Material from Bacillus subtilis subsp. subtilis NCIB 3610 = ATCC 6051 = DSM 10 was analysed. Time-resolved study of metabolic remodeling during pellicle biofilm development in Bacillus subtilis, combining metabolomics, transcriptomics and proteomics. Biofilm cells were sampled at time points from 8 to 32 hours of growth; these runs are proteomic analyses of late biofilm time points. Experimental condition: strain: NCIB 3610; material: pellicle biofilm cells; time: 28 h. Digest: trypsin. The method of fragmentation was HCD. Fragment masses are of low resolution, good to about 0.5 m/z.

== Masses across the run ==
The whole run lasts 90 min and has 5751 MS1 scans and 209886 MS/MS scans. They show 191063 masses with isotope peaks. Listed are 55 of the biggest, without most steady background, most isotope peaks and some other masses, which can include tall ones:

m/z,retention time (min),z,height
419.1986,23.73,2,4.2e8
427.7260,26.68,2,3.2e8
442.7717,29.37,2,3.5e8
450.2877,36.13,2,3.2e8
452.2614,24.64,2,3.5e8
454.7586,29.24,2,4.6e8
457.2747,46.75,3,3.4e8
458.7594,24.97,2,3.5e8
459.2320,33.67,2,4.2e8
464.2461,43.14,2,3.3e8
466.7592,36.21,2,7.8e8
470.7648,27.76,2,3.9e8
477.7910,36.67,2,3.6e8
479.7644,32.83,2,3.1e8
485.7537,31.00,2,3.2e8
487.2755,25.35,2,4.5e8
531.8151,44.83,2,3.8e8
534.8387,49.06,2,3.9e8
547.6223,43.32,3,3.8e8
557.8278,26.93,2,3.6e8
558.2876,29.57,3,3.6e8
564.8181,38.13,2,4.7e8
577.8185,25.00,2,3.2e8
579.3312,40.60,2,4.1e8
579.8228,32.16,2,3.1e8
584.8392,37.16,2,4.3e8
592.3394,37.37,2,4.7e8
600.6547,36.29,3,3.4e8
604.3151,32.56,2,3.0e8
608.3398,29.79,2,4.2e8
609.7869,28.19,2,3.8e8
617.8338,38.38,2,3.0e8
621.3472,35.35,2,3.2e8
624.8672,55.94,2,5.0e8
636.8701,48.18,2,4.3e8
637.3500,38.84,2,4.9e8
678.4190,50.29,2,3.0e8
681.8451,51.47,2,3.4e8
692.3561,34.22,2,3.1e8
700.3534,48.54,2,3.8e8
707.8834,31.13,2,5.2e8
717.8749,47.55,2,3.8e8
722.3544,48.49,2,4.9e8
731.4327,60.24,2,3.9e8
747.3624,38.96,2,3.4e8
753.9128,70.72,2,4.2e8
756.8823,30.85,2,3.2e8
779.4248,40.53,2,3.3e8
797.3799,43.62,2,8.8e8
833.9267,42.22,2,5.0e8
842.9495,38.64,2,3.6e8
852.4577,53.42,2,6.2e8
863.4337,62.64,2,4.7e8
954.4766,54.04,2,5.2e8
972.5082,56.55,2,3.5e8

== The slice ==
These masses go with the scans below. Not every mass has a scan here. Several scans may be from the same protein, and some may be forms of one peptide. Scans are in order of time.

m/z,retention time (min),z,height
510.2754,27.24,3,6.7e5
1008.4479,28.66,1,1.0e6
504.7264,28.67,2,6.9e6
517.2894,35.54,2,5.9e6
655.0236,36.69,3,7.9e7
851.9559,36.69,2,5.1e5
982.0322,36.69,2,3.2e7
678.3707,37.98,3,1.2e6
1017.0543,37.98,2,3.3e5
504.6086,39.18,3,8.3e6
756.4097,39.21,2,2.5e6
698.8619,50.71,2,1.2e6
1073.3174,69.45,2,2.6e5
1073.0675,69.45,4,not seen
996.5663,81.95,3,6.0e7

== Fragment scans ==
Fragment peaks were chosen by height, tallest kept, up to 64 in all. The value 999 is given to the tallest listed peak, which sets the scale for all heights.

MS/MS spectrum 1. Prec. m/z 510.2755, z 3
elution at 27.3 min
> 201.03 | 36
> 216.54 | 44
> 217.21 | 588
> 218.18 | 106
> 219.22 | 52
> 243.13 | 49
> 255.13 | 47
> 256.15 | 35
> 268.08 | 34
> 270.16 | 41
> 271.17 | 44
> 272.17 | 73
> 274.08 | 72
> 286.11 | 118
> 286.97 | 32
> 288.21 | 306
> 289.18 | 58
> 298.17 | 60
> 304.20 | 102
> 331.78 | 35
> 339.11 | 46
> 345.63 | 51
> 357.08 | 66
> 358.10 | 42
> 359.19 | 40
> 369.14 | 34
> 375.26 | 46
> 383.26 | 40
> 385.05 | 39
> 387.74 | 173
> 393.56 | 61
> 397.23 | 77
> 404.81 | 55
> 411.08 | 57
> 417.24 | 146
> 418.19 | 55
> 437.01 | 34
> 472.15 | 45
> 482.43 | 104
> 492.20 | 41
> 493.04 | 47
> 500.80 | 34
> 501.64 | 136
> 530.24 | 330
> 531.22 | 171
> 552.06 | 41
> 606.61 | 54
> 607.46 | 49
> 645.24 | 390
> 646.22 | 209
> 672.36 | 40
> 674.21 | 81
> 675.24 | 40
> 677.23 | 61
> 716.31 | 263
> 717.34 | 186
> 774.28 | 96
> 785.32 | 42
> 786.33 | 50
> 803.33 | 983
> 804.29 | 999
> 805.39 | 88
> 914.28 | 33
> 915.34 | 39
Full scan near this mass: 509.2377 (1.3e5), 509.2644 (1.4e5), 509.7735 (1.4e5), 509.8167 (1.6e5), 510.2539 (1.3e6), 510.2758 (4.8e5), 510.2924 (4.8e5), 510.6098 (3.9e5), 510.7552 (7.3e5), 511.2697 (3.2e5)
First choice: WLQTGAK[Butyryl]PSDTVR (prob. 30%)
From: Small ribosomal subunit protein bS16 (rpsP, P21474), if the peptide is right
Annotated peaks:
> 201.03 | 36 "?"
> 216.54 | 44 "?"
> 217.21 | 588 "?"
> 218.18 | 106 "?"
> 219.22 | 52 "?"
> 243.13 | 49 "?"
> 255.13 | 47 "?"
> 256.15 | 35 "?"
> 268.08 | 34 "?"
> 270.16 | 41 "?"
> 271.17 | 44 "?"
> 272.17 | 73 "a2"
> 274.08 | 72 "y2"
> 286.11 | 118 "?"
> 286.97 | 32 "?"
> 288.21 | 306 "?"
> 289.18 | 58 "?"
> 298.17 | 60 "?"
> 304.20 | 102 "?"
> 331.78 | 35 "?"
> 339.11 | 46 "?"
> 345.63 | 51 "?"
> 357.08 | 66 "?"
> 358.10 | 42 "?"
> 359.19 | 40 "?"
> 369.14 | 34 "?"
> 375.26 | 46 "y3"
> 383.26 | 40 "?"
> 385.05 | 39 "?"
> 387.74 | 173 "?"
> 393.56 | 61 "?"
> 397.23 | 77 "?"
> 404.81 | 55 "?"
> 411.08 | 57 "?"
> 417.24 | 146 "?"
> 418.19 | 55 "?"
> 437.01 | 34 "?"
> 472.15 | 45 "?"
> 482.43 | 104 "?"
> 492.20 | 41 "?"
> 493.04 | 47 "?"
> 500.80 | 34 "y9++"
> 501.64 | 136 "?"
> 530.24 | 330 "?"
> 531.22 | 171 "?"
> 552.06 | 41 "?"
> 606.61 | 54 "?"
> 607.46 | 49 "?"
> 645.24 | 390 "?"
> 646.22 | 209 "?"
> 672.36 | 40 "?"
> 674.21 | 81 "y6"
> 675.24 | 40 "y6 M+1"
> 677.23 | 61 "?"
> 716.31 | 263 "?"
> 717.34 | 186 "?"
> 774.28 | 96 "?"
> 785.32 | 42 "?"
> 786.33 | 50 "?"
> 803.33 | 983 "?"
> 804.29 | 999 "?"
> 805.39 | 88 "?"
> 914.28 | 33 "?"
> 915.34 | 39 "?"

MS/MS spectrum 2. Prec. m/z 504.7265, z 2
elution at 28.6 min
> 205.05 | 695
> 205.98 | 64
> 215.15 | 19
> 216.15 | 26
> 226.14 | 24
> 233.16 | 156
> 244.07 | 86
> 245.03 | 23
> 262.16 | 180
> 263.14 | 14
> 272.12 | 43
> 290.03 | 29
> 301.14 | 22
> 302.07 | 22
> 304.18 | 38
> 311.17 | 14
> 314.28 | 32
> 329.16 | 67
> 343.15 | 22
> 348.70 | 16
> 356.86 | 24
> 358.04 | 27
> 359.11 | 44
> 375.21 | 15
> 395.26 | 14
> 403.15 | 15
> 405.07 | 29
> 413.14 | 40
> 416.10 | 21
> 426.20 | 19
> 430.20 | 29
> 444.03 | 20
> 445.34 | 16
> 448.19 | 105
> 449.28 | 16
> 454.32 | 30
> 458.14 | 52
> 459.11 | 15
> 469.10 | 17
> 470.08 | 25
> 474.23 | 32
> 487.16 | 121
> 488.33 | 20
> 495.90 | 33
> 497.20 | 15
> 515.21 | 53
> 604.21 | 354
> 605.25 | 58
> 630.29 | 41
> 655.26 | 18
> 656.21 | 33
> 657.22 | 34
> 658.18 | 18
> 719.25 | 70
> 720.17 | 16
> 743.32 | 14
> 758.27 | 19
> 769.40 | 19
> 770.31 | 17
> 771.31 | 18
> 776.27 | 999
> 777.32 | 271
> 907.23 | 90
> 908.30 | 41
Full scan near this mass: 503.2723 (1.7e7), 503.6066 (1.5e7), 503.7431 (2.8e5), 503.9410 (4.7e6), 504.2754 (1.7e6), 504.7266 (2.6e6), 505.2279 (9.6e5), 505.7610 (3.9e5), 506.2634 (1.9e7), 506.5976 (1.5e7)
First choice: TMGDVGWDK (prob. 99%)
From: Thioredoxin-like protein SkfH (skfH, O31430)
Annotated peaks:
> 205.05 | 695 "a2"
> 205.98 | 64 "?"
> 215.15 | 19 "?"
> 216.15 | 26 "?"
> 226.14 | 24 "?"
> 233.16 | 156 "b2"
> 244.07 | 86 "y2-H2O or y4-H2O++"
> 245.03 | 23 "?"
> 262.16 | 180 "y2"
> 263.14 | 14 "?"
> 272.12 | 43 "b3-H2O"
> 290.03 | 29 "b3"
> 301.14 | 22 "?"
> 302.07 | 22 "?"
> 304.18 | 38 "?"
> 311.17 | 14 "?"
> 314.28 | 32 "?"
> 329.16 | 67 "?"
> 343.15 | 22 "?"
> 348.70 | 16 "?"
> 356.86 | 24 "?"
> 358.04 | 27 "?"
> 359.11 | 44 "?"
> 375.21 | 15 "?"
> 395.26 | 14 "?"
> 403.15 | 15 "?"
> 405.07 | 29 "b4"
> 413.14 | 40 "?"
> 416.10 | 21 "?"
> 426.20 | 19 "?"
> 430.20 | 29 "y3-H2O"
> 444.03 | 20 "?"
> 445.34 | 16 "?"
> 448.19 | 105 "y3"
> 449.28 | 16 "y3 M+1"
> 454.32 | 30 "y8++"
> 458.14 | 52 "?"
> 459.11 | 15 "?"
> 469.10 | 17 "?"
> 470.08 | 25 "?"
> 474.23 | 32 "?"
> 487.16 | 121 "y4-H2O"
> 488.33 | 20 "y4-H2O M+1"
> 495.90 | 33 "?"
> 497.20 | 15 "?"
> 515.21 | 53 "?"
> 604.21 | 354 "y5"
> 605.25 | 58 "y5 M+1"
> 630.29 | 41 "?"
> 655.26 | 18 "?"
> 656.21 | 33 "?"
> 657.22 | 34 "?"
> 658.18 | 18 "?"
> 719.25 | 70 "?"
> 720.17 | 16 "?"
> 743.32 | 14 "?"
> 758.27 | 19 "?"
> 769.40 | 19 "?"
> 770.31 | 17 "?"
> 771.31 | 18 "?"
> 776.27 | 999 "y7"
> 777.32 | 271 "y7 M+1"
> 907.23 | 90 "y8"
> 908.30 | 41 "y8 M+1"

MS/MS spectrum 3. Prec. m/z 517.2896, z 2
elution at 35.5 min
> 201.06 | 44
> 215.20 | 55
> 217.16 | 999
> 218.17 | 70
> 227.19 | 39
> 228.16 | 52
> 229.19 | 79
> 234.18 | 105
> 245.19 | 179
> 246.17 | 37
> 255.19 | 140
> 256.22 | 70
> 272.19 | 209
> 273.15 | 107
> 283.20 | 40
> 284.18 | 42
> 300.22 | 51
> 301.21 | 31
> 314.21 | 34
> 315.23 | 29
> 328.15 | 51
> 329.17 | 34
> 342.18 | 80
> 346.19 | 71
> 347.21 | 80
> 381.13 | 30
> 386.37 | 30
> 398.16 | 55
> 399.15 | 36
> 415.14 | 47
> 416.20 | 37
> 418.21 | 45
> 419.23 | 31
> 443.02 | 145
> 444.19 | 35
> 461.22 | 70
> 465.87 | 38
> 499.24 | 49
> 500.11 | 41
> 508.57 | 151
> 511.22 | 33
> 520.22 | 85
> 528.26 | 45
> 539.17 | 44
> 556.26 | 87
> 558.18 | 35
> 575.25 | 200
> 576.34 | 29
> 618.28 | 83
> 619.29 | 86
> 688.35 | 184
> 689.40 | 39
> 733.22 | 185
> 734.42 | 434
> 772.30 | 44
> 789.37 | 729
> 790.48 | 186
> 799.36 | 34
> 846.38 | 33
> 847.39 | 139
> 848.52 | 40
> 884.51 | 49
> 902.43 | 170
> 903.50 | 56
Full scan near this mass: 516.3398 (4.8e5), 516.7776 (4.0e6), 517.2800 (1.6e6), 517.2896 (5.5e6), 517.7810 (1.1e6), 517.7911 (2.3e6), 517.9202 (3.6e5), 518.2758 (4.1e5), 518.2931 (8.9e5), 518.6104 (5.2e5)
First choice: MLTLNNISK (prob. 99%)
From: Uncharacterized ABC transporter ATP-binding protein YvrO (yvrO, O34979)
Annotated peaks:
> 201.06 | 44 "?"
> 215.20 | 55 "?"
> 217.16 | 999 "a2"
> 218.17 | 70 "?"
> 227.19 | 39 "b2-H2O"
> 228.16 | 52 "?"
> 229.19 | 79 "?"
> 234.18 | 105 "y2"
> 245.19 | 179 "b2"
> 246.17 | 37 "?"
> 255.19 | 140 "?"
> 256.22 | 70 "?"
> 272.19 | 209 "?"
> 273.15 | 107 "?"
> 283.20 | 40 "?"
> 284.18 | 42 "?"
> 300.22 | 51 "?"
> 301.21 | 31 "?"
> 314.21 | 34 "?"
> 315.23 | 29 "?"
> 328.15 | 51 "b3-H2O"
> 329.17 | 34 "?"
> 342.18 | 80 "?"
> 346.19 | 71 "b3"
> 347.21 | 80 "y3"
> 381.13 | 30 "?"
> 386.37 | 30 "?"
> 398.16 | 55 "?"
> 399.15 | 36 "?"
> 415.14 | 47 "?"
> 416.20 | 37 "?"
> 418.21 | 45 "?"
> 419.23 | 31 "?"
> 443.02 | 145 "?"
> 444.19 | 35 "?"
> 461.22 | 70 "y4"
> 465.87 | 38 "?"
> 499.24 | 49 "?"
> 500.11 | 41 "?"
> 508.57 | 151 "prec-H2O++"
> 511.22 | 33 "?"
> 520.22 | 85 "?"
> 528.26 | 45 "?"
> 539.17 | 44 "?"
> 556.26 | 87 "b5-NH3"
> 558.18 | 35 "?"
> 575.25 | 200 "y5"
> 576.34 | 29 "y5 M+1"
> 618.28 | 83 "?"
> 619.29 | 86 "?"
> 688.35 | 184 "y6"
> 689.40 | 39 "y6 M+1"
> 733.22 | 185 "?"
> 734.42 | 434 "?"
> 772.30 | 44 "?"
> 789.37 | 729 "y7"
> 790.48 | 186 "y7 M+1"
> 799.36 | 34 "?"
> 846.38 | 33 "?"
> 847.39 | 139 "?"
> 848.52 | 40 "?"
> 884.51 | 49 "y8-H2O"
> 902.43 | 170 "y8"
> 903.50 | 56 "y8 M+1"

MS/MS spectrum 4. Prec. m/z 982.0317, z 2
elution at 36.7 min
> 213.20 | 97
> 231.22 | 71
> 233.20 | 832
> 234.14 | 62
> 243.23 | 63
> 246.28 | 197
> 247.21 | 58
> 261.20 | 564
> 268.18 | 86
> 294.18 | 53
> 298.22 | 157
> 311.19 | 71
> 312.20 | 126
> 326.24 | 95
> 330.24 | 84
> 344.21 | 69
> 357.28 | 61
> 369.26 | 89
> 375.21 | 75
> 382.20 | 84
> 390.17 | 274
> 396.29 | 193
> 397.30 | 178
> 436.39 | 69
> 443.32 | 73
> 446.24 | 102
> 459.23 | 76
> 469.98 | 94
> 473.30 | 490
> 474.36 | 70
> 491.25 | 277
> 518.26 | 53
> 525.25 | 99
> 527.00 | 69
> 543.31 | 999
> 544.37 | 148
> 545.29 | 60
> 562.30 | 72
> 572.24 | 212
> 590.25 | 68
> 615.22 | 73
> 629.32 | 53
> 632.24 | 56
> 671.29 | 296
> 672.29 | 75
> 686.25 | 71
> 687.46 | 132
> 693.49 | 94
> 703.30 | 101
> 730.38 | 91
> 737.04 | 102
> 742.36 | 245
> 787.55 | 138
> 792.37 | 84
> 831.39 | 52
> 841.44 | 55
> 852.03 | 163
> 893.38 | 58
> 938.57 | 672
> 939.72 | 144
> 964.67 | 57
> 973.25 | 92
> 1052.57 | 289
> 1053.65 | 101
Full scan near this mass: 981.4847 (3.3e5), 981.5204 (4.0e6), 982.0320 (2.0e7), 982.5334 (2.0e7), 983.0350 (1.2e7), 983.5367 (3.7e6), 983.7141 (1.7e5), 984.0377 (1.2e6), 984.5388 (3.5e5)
First choice: FIETVGTYNPVAKPAEVK (prob. 99%)
From: Small ribosomal subunit protein bS16 (rpsP, P21474)
Annotated peaks:
> 213.20 | 97 "?"
> 231.22 | 71 "?"
> 233.20 | 832 "a2"
> 234.14 | 62 "?"
> 243.23 | 63 "b2-H2O"
> 246.28 | 197 "y2"
> 247.21 | 58 "?"
> 261.20 | 564 "b2"
> 268.18 | 86 "?"
> 294.18 | 53 "?"
> 298.22 | 157 "?"
> 311.19 | 71 "?"
> 312.20 | 126 "?"
> 326.24 | 95 "?"
> 330.24 | 84 "?"
> 344.21 | 69 "?"
> 357.28 | 61 "y3-H2O"
> 369.26 | 89 "?"
> 375.21 | 75 "y3"
> 382.20 | 84 "?"
> 390.17 | 274 "b3"
> 396.29 | 193 "?"
> 397.30 | 178 "?"
> 436.39 | 69 "?"
> 443.32 | 73 "?"
> 446.24 | 102 "y4"
> 459.23 | 76 "?"
> 469.98 | 94 "y9++"
> 473.30 | 490 "b4-H2O"
> 474.36 | 70 "b4-H2O M+1"
> 491.25 | 277 "b4"
> 518.26 | 53 "?"
> 525.25 | 99 "y5-H2O"
> 527.00 | 69 "y10++"
> 543.31 | 999 "y5"
> 544.37 | 148 "y5 M+1"
> 545.29 | 60 "?"
> 562.30 | 72 "a5"
> 572.24 | 212 "b5-H2O"
> 590.25 | 68 "b5"
> 615.22 | 73 "?"
> 629.32 | 53 "b6-H2O"
> 632.24 | 56 "?"
> 671.29 | 296 "y6"
> 672.29 | 75 "y6 M+1"
> 686.25 | 71 "?"
> 687.46 | 132 "y13++"
> 693.49 | 94 "?"
> 703.30 | 101 "?"
> 730.38 | 91 "b7-H2O"
> 737.04 | 102 "y14++"
> 742.36 | 245 "y7"
> 787.55 | 138 "y15++"
> 792.37 | 84 "?"
> 831.39 | 52 "?"
> 841.44 | 55 "y8"
> 852.03 | 163 "y16++"
> 893.38 | 58 "b8-H2O"
> 938.57 | 672 "y9"
> 939.72 | 144 "y9 M+1"
> 964.67 | 57 "?"
> 973.25 | 92 "prec-H2O++"
> 1052.57 | 289 "y10"
> 1053.65 | 101 "y10 M+1"

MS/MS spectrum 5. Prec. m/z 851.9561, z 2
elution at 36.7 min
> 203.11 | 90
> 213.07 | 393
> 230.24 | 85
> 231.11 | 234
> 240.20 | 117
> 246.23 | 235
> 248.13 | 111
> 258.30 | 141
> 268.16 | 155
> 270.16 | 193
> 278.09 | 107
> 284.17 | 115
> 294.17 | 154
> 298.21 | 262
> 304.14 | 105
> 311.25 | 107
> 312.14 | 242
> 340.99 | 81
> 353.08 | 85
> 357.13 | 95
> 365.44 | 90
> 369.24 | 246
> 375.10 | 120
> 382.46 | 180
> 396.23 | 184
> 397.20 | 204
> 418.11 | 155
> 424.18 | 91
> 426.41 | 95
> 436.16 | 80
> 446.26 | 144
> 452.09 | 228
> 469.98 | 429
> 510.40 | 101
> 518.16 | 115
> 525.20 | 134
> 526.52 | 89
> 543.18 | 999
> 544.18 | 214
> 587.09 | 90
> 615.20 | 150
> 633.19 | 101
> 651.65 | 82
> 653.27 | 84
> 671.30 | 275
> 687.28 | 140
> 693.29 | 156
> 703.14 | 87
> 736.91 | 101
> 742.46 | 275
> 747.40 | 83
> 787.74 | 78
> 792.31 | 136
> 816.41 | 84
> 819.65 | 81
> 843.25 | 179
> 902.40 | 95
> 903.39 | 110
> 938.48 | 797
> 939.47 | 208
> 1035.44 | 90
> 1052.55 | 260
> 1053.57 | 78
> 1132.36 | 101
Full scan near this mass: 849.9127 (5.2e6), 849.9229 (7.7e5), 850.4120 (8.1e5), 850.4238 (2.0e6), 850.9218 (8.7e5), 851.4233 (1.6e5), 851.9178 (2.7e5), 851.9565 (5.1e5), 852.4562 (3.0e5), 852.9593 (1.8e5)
Against scan 4, this peptide measures about 260.15 Da lighter. The two peak together, so the shorter may have broken off the longer in the ion source. Recurring here: scan 4's y6, y7, y9, y9++, y10, y13++, y14++ and y15++. Moved by the same mass: that scan's b4 to 231.11 (b2 here).
First choice: ETVGTYNPVAKPAEVK (prob. 99%)
From: Small ribosomal subunit protein bS16 (rpsP, P21474)
Annotated peaks:
> 203.11 | 90 "a2"
> 213.07 | 393 "b2-H2O"
> 230.24 | 85 "?"
> 231.11 | 234 "b2"
> 240.20 | 117 "?"
> 246.23 | 235 "y2"
> 248.13 | 111 "?"
> 258.30 | 141 "?"
> 268.16 | 155 "?"
> 270.16 | 193 "?"
> 278.09 | 107 "?"
> 284.17 | 115 "?"
> 294.17 | 154 "?"
> 298.21 | 262 "?"
> 304.14 | 105 "?"
> 311.25 | 107 "?"
> 312.14 | 242 "b3-H2O"
> 340.99 | 81 "?"
> 353.08 | 85 "?"
> 357.13 | 95 "y3-H2O"
> 365.44 | 90 "?"
> 369.24 | 246 "b4-H2O"
> 375.10 | 120 "y3"
> 382.46 | 180 "?"
> 396.23 | 184 "?"
> 397.20 | 204 "?"
> 418.11 | 155 "?"
> 424.18 | 91 "?"
> 426.41 | 95 "?"
> 436.16 | 80 "?"
> 446.26 | 144 "y4"
> 452.09 | 228 "?"
> 469.98 | 429 "y9++"
> 510.40 | 101 "?"
> 518.16 | 115 "?"
> 525.20 | 134 "?"
> 526.52 | 89 "?"
> 543.18 | 999 "y5"
> 544.18 | 214 "y5 M+1"
> 587.09 | 90 "?"
> 615.20 | 150 "?"
> 633.19 | 101 "b6-H2O"
> 651.65 | 82 "?"
> 653.27 | 84 "?"
> 671.30 | 275 "y6"
> 687.28 | 140 "y13++"
> 693.29 | 156 "?"
> 703.14 | 87 "?"
> 736.91 | 101 "y14++"
> 742.46 | 275 "y7"
> 747.40 | 83 "b7-H2O"
> 787.74 | 78 "y15++"
> 792.31 | 136 "?"
> 816.41 | 84 "?"
> 819.65 | 81 "?"
> 843.25 | 179 "?"
> 902.40 | 95 "?"
> 903.39 | 110 "?"
> 938.48 | 797 "y9"
> 939.47 | 208 "y9 M+1"
> 1035.44 | 90 "?"
> 1052.55 | 260 "y10"
> 1053.57 | 78 "y10 M+1"
> 1132.36 | 101 "?"

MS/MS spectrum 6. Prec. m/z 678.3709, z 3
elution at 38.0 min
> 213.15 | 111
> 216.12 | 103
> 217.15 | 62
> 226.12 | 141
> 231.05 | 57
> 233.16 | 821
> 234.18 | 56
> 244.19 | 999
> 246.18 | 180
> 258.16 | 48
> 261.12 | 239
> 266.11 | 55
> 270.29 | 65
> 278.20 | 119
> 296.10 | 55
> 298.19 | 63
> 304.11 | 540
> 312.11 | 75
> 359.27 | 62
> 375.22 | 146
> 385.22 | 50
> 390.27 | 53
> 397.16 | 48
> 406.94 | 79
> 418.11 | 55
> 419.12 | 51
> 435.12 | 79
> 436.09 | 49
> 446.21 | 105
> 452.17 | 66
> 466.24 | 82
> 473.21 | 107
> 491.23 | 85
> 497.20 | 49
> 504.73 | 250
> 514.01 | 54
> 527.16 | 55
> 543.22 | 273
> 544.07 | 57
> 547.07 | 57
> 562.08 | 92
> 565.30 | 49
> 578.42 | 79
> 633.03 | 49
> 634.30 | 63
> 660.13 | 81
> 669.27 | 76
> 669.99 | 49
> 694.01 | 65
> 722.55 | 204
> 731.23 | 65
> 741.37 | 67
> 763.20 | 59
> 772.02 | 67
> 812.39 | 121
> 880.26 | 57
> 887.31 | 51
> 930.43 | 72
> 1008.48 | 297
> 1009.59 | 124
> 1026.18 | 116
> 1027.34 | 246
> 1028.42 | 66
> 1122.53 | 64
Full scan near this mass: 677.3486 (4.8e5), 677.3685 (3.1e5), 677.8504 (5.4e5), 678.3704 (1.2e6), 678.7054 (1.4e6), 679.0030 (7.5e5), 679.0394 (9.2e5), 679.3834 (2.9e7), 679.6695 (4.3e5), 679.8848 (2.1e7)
Against scan 4, the neutral mass is about 70.04 Da heavier. Shared peaks include scan 4's b2, b3, b4, y2, y3, y4 and y5. Shifted by that mass, divided by the ion's charge: scan 4's y6 to 741.37, y7 to 812.39, y9 to 1008.48, y9++ to 504.73, y13++ to 722.55.
First choice: FIETVGTYNPVAK[Butyryl]PAEVK (prob. 85%)
From: Small ribosomal subunit protein bS16 (rpsP, P21474)
Annotated peaks:
> 213.15 | 111 "?"
> 216.12 | 103 "?"
> 217.15 | 62 "?"
> 226.12 | 141 "?"
> 231.05 | 57 "?"
> 233.16 | 821 "a2"
> 234.18 | 56 "?"
> 244.19 | 999 "?"
> 246.18 | 180 "y2"
> 258.16 | 48 "?"
> 261.12 | 239 "b2"
> 266.11 | 55 "?"
> 270.29 | 65 "?"
> 278.20 | 119 "?"
> 296.10 | 55 "?"
> 298.19 | 63 "?"
> 304.11 | 540 "?"
> 312.11 | 75 "?"
> 359.27 | 62 "?"
> 375.22 | 146 "y3"
> 385.22 | 50 "?"
> 390.27 | 53 "b3"
> 397.16 | 48 "?"
> 406.94 | 79 "?"
> 418.11 | 55 "?"
> 419.12 | 51 "?"
> 435.12 | 79 "?"
> 436.09 | 49 "?"
> 446.21 | 105 "y4"
> 452.17 | 66 "?"
> 466.24 | 82 "?"
> 473.21 | 107 "b4-H2O"
> 491.23 | 85 "b4"
> 497.20 | 49 "?"
> 504.73 | 250 "y9++"
> 514.01 | 54 "?"
> 527.16 | 55 "?"
> 543.22 | 273 "y5"
> 544.07 | 57 "y5 M+1"
> 547.07 | 57 "?"
> 562.08 | 92 "y10++ or b10++"
> 565.30 | 49 "?"
> 578.42 | 79 "?"
> 633.03 | 49 "?"
> 634.30 | 63 "?"
> 660.13 | 81 "?"
> 669.27 | 76 "?"
> 669.99 | 49 "?"
> 694.01 | 65 "y12++"
> 722.55 | 204 "y13++"
> 731.23 | 65 "?"
> 741.37 | 67 "y6"
> 763.20 | 59 "?"
> 772.02 | 67 "y14++"
> 812.39 | 121 "y7"
> 880.26 | 57 "?"
> 887.31 | 51 "?"
> 930.43 | 72 "?"
> 1008.48 | 297 "y9"
> 1009.59 | 124 "y9 M+1"
> 1026.18 | 116 "?"
> 1027.34 | 246 "?"
> 1028.42 | 66 "?"
> 1122.53 | 64 "?"

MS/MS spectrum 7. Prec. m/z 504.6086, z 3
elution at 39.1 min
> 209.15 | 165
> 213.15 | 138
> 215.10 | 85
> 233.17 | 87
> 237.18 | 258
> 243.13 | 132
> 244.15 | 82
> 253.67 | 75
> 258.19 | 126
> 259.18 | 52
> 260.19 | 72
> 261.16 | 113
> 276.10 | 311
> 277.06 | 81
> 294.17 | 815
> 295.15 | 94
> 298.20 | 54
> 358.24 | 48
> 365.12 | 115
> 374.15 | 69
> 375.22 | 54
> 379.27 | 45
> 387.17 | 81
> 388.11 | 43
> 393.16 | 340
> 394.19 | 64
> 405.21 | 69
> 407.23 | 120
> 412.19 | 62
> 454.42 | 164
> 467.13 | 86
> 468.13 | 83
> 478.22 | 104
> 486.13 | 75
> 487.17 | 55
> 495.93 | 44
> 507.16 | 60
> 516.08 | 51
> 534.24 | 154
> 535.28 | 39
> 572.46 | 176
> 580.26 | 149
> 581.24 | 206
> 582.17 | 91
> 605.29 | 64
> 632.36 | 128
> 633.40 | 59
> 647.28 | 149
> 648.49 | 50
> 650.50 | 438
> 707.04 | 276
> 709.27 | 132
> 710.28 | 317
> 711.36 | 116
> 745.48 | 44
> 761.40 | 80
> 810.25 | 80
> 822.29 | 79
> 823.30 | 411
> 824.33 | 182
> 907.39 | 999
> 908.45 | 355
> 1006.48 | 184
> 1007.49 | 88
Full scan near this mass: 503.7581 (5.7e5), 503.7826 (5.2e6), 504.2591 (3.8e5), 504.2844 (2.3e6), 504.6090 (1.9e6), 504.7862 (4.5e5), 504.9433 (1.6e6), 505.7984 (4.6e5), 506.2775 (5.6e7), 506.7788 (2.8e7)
First choice: VIGVHVPYIEEEK (prob. 99%)
From: Thioredoxin-like protein SkfH (skfH, O31430)
Annotated peaks:
> 209.15 | 165 "?"
> 213.15 | 138 "b2"
> 215.10 | 85 "?"
> 233.17 | 87 "?"
> 237.18 | 258 "?"
> 243.13 | 132 "?"
> 244.15 | 82 "?"
> 253.67 | 75 "b5++"
> 258.19 | 126 "y2-H2O"
> 259.18 | 52 "?"
> 260.19 | 72 "?"
> 261.16 | 113 "?"
> 276.10 | 311 "y2"
> 277.06 | 81 "?"
> 294.17 | 815 "b6-H2O++"
> 295.15 | 94 "?"
> 298.20 | 54 "?"
> 358.24 | 48 "?"
> 365.12 | 115 "?"
> 374.15 | 69 "?"
> 375.22 | 54 "?"
> 379.27 | 45 "?"
> 387.17 | 81 "y3-H2O"
> 388.11 | 43 "?"
> 393.16 | 340 "?"
> 394.19 | 64 "?"
> 405.21 | 69 "y3"
> 407.23 | 120 "?"
> 412.19 | 62 "?"
> 454.42 | 164 "y7++"
> 467.13 | 86 "?"
> 468.13 | 83 "?"
> 478.22 | 104 "?"
> 486.13 | 75 "?"
> 487.17 | 55 "?"
> 495.93 | 44 "?"
> 507.16 | 60 "?"
> 516.08 | 51 "?"
> 534.24 | 154 "y4"
> 535.28 | 39 "y4 M+1"
> 572.46 | 176 "y9++"
> 580.26 | 149 "?"
> 581.24 | 206 "?"
> 582.17 | 91 "?"
> 605.29 | 64 "b6"
> 632.36 | 128 "?"
> 633.40 | 59 "?"
> 647.28 | 149 "y5"
> 648.49 | 50 "?"
> 650.50 | 438 "y11++"
> 707.04 | 276 "y12++"
> 709.27 | 132 "?"
> 710.28 | 317 "?"
> 711.36 | 116 "?"
> 745.48 | 44 "?"
> 761.40 | 80 "?"
> 810.25 | 80 "y6"
> 822.29 | 79 "?"
> 823.30 | 411 "?"
> 824.33 | 182 "?"
> 907.39 | 999 "y7"
> 908.45 | 355 "y7 M+1"
> 1006.48 | 184 "y8"
> 1007.49 | 88 "y8 M+1"

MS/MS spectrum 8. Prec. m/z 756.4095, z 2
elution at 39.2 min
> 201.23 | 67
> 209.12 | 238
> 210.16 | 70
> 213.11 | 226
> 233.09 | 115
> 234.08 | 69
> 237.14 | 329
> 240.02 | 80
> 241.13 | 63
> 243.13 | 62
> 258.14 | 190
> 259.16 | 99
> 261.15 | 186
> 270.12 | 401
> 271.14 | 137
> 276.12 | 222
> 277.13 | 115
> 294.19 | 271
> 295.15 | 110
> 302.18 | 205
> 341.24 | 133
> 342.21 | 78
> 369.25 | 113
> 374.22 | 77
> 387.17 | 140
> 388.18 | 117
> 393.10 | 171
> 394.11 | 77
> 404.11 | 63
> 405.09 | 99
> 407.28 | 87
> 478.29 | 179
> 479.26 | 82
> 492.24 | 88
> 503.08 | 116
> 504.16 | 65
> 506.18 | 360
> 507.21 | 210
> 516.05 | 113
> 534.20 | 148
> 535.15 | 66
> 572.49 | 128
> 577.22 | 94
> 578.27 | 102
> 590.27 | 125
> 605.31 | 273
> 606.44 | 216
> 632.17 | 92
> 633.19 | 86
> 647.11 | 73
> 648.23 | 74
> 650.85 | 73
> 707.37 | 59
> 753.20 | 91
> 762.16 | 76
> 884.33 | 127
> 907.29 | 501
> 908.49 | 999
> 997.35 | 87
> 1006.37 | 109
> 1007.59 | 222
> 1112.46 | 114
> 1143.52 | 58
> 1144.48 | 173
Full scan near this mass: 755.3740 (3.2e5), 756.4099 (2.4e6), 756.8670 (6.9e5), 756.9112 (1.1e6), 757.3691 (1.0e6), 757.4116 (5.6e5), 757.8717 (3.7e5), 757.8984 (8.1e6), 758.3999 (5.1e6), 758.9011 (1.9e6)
The same neutral mass as scan 7, in a different charge state and at about the same time. Shared peaks include scan 7's b2, b6, y2, y3, y4, y7, y8 and y9++.
First choice: VIGVHVPYIEEEK (prob. 99%)
From: Thioredoxin-like protein SkfH (skfH, O31430)
Annotated peaks:
> 201.23 | 67 "?"
> 209.12 | 238 "?"
> 210.16 | 70 "?"
> 213.11 | 226 "b2"
> 233.09 | 115 "?"
> 234.08 | 69 "?"
> 237.14 | 329 "?"
> 240.02 | 80 "?"
> 241.13 | 63 "?"
> 243.13 | 62 "?"
> 258.14 | 190 "?"
> 259.16 | 99 "?"
> 261.15 | 186 "?"
> 270.12 | 401 "b3"
> 271.14 | 137 "?"
> 276.12 | 222 "y2"
> 277.13 | 115 "?"
> 294.19 | 271 "?"
> 295.15 | 110 "?"
> 302.18 | 205 "?"
> 341.24 | 133 "a4"
> 342.21 | 78 "?"
> 369.25 | 113 "b4"
> 374.22 | 77 "?"
> 387.17 | 140 "y3-H2O"
> 388.18 | 117 "?"
> 393.10 | 171 "?"
> 394.11 | 77 "?"
> 404.11 | 63 "?"
> 405.09 | 99 "y3"
> 407.28 | 87 "?"
> 478.29 | 179 "a5"
> 479.26 | 82 "?"
> 492.24 | 88 "?"
> 503.08 | 116 "?"
> 504.16 | 65 "?"
> 506.18 | 360 "b5"
> 507.21 | 210 "?"
> 516.05 | 113 "?"
> 534.20 | 148 "y4"
> 535.15 | 66 "y4 M+1"
> 572.49 | 128 "y9++"
> 577.22 | 94 "?"
> 578.27 | 102 "?"
> 590.27 | 125 "?"
> 605.31 | 273 "b6"
> 606.44 | 216 "?"
> 632.17 | 92 "?"
> 633.19 | 86 "?"
> 647.11 | 73 "?"
> 648.23 | 74 "?"
> 650.85 | 73 "?"
> 707.37 | 59 "?"
> 753.20 | 91 "?"
> 762.16 | 76 "?"
> 884.33 | 127 "?"
> 907.29 | 501 "y7"
> 908.49 | 999 "?"
> 997.35 | 87 "?"
> 1006.37 | 109 "y8"
> 1007.59 | 222 "?"
> 1112.46 | 114 "?"
> 1143.52 | 58 "y9"
> 1144.48 | 173 "?"

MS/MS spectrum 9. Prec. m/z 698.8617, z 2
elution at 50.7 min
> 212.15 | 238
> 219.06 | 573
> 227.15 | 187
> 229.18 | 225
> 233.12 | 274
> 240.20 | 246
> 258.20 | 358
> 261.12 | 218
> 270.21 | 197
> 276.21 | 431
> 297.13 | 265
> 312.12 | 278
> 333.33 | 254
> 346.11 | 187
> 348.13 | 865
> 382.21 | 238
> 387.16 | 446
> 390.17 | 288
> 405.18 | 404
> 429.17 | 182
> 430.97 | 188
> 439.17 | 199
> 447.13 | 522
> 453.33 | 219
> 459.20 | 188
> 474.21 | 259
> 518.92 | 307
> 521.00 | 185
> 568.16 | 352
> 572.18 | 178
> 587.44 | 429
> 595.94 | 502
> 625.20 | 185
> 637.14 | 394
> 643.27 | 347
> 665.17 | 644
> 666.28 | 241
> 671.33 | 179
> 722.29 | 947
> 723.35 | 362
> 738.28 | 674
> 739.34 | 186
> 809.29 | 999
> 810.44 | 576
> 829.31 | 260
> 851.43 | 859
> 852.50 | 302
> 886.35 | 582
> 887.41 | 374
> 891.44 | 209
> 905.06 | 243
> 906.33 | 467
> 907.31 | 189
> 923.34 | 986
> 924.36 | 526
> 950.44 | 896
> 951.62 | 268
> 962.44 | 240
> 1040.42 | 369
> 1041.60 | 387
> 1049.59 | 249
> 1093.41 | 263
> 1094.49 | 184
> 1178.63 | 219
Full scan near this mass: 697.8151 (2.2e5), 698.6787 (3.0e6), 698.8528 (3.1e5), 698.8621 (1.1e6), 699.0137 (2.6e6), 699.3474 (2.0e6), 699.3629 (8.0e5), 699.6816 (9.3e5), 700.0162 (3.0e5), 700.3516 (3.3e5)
First choice: SMEVVLTYALDR (prob. 99%)
From: Thioredoxin-like protein SkfH (skfH, O31430)
Annotated peaks:
> 212.15 | 238 "?"
> 219.06 | 573 "b2"
> 227.15 | 187 "?"
> 229.18 | 225 "?"
> 233.12 | 274 "?"
> 240.20 | 246 "?"
> 258.20 | 358 "?"
> 261.12 | 218 "?"
> 270.21 | 197 "?"
> 276.21 | 431 "?"
> 297.13 | 265 "?"
> 312.12 | 278 "?"
> 333.33 | 254 "?"
> 346.11 | 187 "?"
> 348.13 | 865 "b3"
> 382.21 | 238 "?"
> 387.16 | 446 "?"
> 390.17 | 288 "?"
> 405.18 | 404 "?"
> 429.17 | 182 "b4-H2O"
> 430.97 | 188 "?"
> 439.17 | 199 "?"
> 447.13 | 522 "b4"
> 453.33 | 219 "?"
> 459.20 | 188 "?"
> 474.21 | 259 "y4"
> 518.92 | 307 "?"
> 521.00 | 185 "?"
> 568.16 | 352 "?"
> 572.18 | 178 "?"
> 587.44 | 429 "?"
> 595.94 | 502 "?"
> 625.20 | 185 "?"
> 637.14 | 394 "y5"
> 643.27 | 347 "?"
> 665.17 | 644 "?"
> 666.28 | 241 "?"
> 671.33 | 179 "?"
> 722.29 | 947 "?"
> 723.35 | 362 "?"
> 738.28 | 674 "y6"
> 739.34 | 186 "y6 M+1"
> 809.29 | 999 "?"
> 810.44 | 576 "?"
> 829.31 | 260 "?"
> 851.43 | 859 "y7"
> 852.50 | 302 "y7 M+1"
> 886.35 | 582 "?"
> 887.41 | 374 "?"
> 891.44 | 209 "?"
> 905.06 | 243 "?"
> 906.33 | 467 "?"
> 907.31 | 189 "?"
> 923.34 | 986 "b8"
> 924.36 | 526 "b8 M+1"
> 950.44 | 896 "y8"
> 951.62 | 268 "y8 M+1"
> 962.44 | 240 "?"
> 1040.42 | 369 "?"
> 1041.60 | 387 "?"
> 1049.59 | 249 "y9"
> 1093.41 | 263 "?"
> 1094.49 | 184 "?"
> 1178.63 | 219 "y10"

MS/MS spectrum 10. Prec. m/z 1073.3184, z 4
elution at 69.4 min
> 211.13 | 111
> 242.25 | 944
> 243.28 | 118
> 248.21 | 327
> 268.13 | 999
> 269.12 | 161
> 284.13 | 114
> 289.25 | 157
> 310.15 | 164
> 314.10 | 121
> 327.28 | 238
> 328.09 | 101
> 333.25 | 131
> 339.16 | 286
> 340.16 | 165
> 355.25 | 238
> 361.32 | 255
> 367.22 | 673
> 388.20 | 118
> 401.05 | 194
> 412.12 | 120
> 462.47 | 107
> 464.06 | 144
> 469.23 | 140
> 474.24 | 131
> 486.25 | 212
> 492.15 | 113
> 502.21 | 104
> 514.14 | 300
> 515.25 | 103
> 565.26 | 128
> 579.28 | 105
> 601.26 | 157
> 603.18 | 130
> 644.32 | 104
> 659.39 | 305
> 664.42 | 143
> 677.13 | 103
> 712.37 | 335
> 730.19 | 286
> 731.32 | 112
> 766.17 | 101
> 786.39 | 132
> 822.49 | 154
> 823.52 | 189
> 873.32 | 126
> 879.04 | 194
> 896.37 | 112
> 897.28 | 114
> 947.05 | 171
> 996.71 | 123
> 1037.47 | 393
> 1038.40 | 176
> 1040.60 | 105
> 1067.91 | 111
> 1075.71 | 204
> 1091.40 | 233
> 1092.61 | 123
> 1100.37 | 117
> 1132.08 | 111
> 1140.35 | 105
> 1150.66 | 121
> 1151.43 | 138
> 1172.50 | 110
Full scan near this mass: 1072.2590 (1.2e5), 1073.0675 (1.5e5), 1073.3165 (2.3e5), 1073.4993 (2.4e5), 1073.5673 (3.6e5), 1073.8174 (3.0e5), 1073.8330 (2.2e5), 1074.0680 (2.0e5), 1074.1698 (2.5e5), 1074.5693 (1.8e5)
First choice: GLAIPIVLDQNYEIVTTC[Carbamidomethyl]HVQGIPSFC[Carbamidomethyl]LLSQYGQIITK with an M+1 precursor (prob. 85%)
From: Thioredoxin-like protein SkfH (skfH, O31430)
Annotated peaks:
> 211.13 | 111 "?"
> 242.25 | 944 "b3"
> 243.28 | 118 "?"
> 248.21 | 327 "y2"
> 268.13 | 999 "?"
> 269.12 | 161 "?"
> 284.13 | 114 "?"
> 289.25 | 157 "?"
> 310.15 | 164 "?"
> 314.10 | 121 "?"
> 327.28 | 238 "a4"
> 328.09 | 101 "?"
> 333.25 | 131 "?"
> 339.16 | 286 "?"
> 340.16 | 165 "?"
> 355.25 | 238 "b4"
> 361.32 | 255 "y3"
> 367.22 | 673 "?"
> 388.20 | 118 "?"
> 401.05 | 194 "?"
> 412.12 | 120 "?"
> 462.47 | 107 "?"
> 464.06 | 144 "?"
> 469.23 | 140 "?"
> 474.24 | 131 "y4"
> 486.25 | 212 "?"
> 492.15 | 113 "?"
> 502.21 | 104 "?"
> 514.14 | 300 "?"
> 515.25 | 103 "?"
> 565.26 | 128 "?"
> 579.28 | 105 "?"
> 601.26 | 157 "?"
> 603.18 | 130 "?"
> 644.32 | 104 "?"
> 659.39 | 305 "y6"
> 664.42 | 143 "b7"
> 677.13 | 103 "?"
> 712.37 | 335 "y12++"
> 730.19 | 286 "?"
> 731.32 | 112 "?"
> 766.17 | 101 "?"
> 786.39 | 132 "?"
> 822.49 | 154 "y7"
> 823.52 | 189 "?"
> 873.32 | 126 "?"
> 879.04 | 194 "?"
> 896.37 | 112 "?"
> 897.28 | 114 "?"
> 947.05 | 171 "?"
> 996.71 | 123 "?"
> 1037.47 | 393 "y9"
> 1038.40 | 176 "y9 M+1"
> 1040.60 | 105 "?"
> 1067.91 | 111 "?"
> 1075.71 | 204 "?"
> 1091.40 | 233 "?"
> 1092.61 | 123 "?"
> 1100.37 | 117 "?"
> 1132.08 | 111 "?"
> 1140.35 | 105 "?"
> 1150.66 | 121 "y10"
> 1151.43 | 138 "?"
> 1172.50 | 110 "?"

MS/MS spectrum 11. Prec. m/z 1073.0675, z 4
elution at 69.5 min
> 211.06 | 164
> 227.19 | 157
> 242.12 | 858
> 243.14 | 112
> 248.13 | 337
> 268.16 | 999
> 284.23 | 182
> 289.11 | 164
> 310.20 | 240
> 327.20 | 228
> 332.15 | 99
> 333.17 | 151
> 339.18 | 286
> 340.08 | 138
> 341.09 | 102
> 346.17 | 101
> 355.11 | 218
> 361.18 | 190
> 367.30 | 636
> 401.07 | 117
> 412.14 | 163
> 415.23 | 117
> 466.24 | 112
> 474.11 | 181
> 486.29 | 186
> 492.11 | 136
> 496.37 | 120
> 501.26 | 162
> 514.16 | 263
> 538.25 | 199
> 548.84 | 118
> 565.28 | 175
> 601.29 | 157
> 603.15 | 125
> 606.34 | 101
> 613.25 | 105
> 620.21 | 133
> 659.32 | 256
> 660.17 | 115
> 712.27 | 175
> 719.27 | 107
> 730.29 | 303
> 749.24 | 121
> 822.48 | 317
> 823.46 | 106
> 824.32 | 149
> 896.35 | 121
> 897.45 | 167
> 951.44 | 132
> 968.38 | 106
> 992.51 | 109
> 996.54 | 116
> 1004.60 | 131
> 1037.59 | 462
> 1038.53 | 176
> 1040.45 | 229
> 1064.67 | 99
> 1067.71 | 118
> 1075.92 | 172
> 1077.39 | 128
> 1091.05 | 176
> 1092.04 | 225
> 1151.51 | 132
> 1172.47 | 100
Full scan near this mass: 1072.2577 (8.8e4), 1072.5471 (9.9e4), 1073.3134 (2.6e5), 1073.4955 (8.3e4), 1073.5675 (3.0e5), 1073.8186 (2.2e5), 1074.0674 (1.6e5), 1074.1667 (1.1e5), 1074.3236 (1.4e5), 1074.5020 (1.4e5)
First choice: GLAIPIVLDQNYEIVTTC[Carbamidomethyl]HVQGIPSFC[Carbamidomethyl]LLSQYGQIITK (prob. 90%)
From: Thioredoxin-like protein SkfH (skfH, O31430)
Annotated peaks:
> 211.06 | 164 "?"
> 227.19 | 157 "?"
> 242.12 | 858 "b3"
> 243.14 | 112 "?"
> 248.13 | 337 "y2"
> 268.16 | 999 "?"
> 284.23 | 182 "?"
> 289.11 | 164 "?"
> 310.20 | 240 "?"
> 327.20 | 228 "a4"
> 332.15 | 99 "?"
> 333.17 | 151 "?"
> 339.18 | 286 "?"
> 340.08 | 138 "?"
> 341.09 | 102 "?"
> 346.17 | 101 "?"
> 355.11 | 218 "b4"
> 361.18 | 190 "y3"
> 367.30 | 636 "?"
> 401.07 | 117 "?"
> 412.14 | 163 "?"
> 415.23 | 117 "?"
> 466.24 | 112 "?"
> 474.11 | 181 "?"
> 486.29 | 186 "?"
> 492.11 | 136 "?"
> 496.37 | 120 "?"
> 501.26 | 162 "?"
> 514.16 | 263 "?"
> 538.25 | 199 "?"
> 548.84 | 118 "?"
> 565.28 | 175 "b6"
> 601.29 | 157 "?"
> 603.15 | 125 "?"
> 606.34 | 101 "?"
> 613.25 | 105 "?"
> 620.21 | 133 "?"
> 659.32 | 256 "y6"
> 660.17 | 115 "y6 M+1"
> 712.27 | 175 "?"
> 719.27 | 107 "?"
> 730.29 | 303 "?"
> 749.24 | 121 "?"
> 822.48 | 317 "y7"
> 823.46 | 106 "y7 M+1"
> 824.32 | 149 "?"
> 896.35 | 121 "?"
> 897.45 | 167 "?"
> 951.44 | 132 "?"
> 968.38 | 106 "?"
> 992.51 | 109 "?"
> 996.54 | 116 "?"
> 1004.60 | 131 "?"
> 1037.59 | 462 "y9"
> 1038.53 | 176 "y9 M+1"
> 1040.45 | 229 "?"
> 1064.67 | 99 "?"
> 1067.71 | 118 "?"
> 1075.92 | 172 "?"
> 1077.39 | 128 "?"
> 1091.05 | 176 "?"
> 1092.04 | 225 "?"
> 1151.51 | 132 "?"
> 1172.47 | 100 "?"

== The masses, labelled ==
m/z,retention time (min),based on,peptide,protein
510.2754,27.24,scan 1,WLQTGAK[Butyryl]PSDTVR (only a guess),"rpsP, if the peptide is right"
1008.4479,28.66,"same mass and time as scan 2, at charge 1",TMGDVGWDK,skfH
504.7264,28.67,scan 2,TMGDVGWDK,skfH
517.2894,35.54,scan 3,MLTLNNISK,yvrO
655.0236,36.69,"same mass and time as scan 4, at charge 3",FIETVGTYNPVAKPAEVK,rpsP
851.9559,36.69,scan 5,ETVGTYNPVAKPAEVK,rpsP
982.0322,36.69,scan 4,FIETVGTYNPVAKPAEVK,rpsP
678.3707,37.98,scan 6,FIETVGTYNPVAK[Butyryl]PAEVK,rpsP
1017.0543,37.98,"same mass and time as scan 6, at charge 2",FIETVGTYNPVAK[Butyryl]PAEVK,rpsP
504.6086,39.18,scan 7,VIGVHVPYIEEEK,skfH
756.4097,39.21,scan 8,VIGVHVPYIEEEK,skfH
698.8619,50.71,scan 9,SMEVVLTYALDR,skfH
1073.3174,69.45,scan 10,GLAIPIVLDQNYEIVTTC[Carbamidomethyl]HVQGIPSFC[Carbamidomethyl]LLSQYGQIITK with an M+1 precursor,skfH
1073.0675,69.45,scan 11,GLAIPIVLDQNYEIVTTC[Carbamidomethyl]HVQGIPSFC[Carbamidomethyl]LLSQYGQIITK,skfH
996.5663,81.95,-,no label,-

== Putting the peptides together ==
- Scans 2, 7, 8, 9, 10 and 11: 4 peptides of Thioredoxin-like protein SkfH (skfH, O31430). These scans cover residues 62-133 of its 141 residues.
- Scans 4, 5 and 6: 2 peptides of Small ribosomal subunit protein bS16 (rpsP, P21474). These scans cover residues 33-50 of its 90 residues. Scan 1 may belong here too.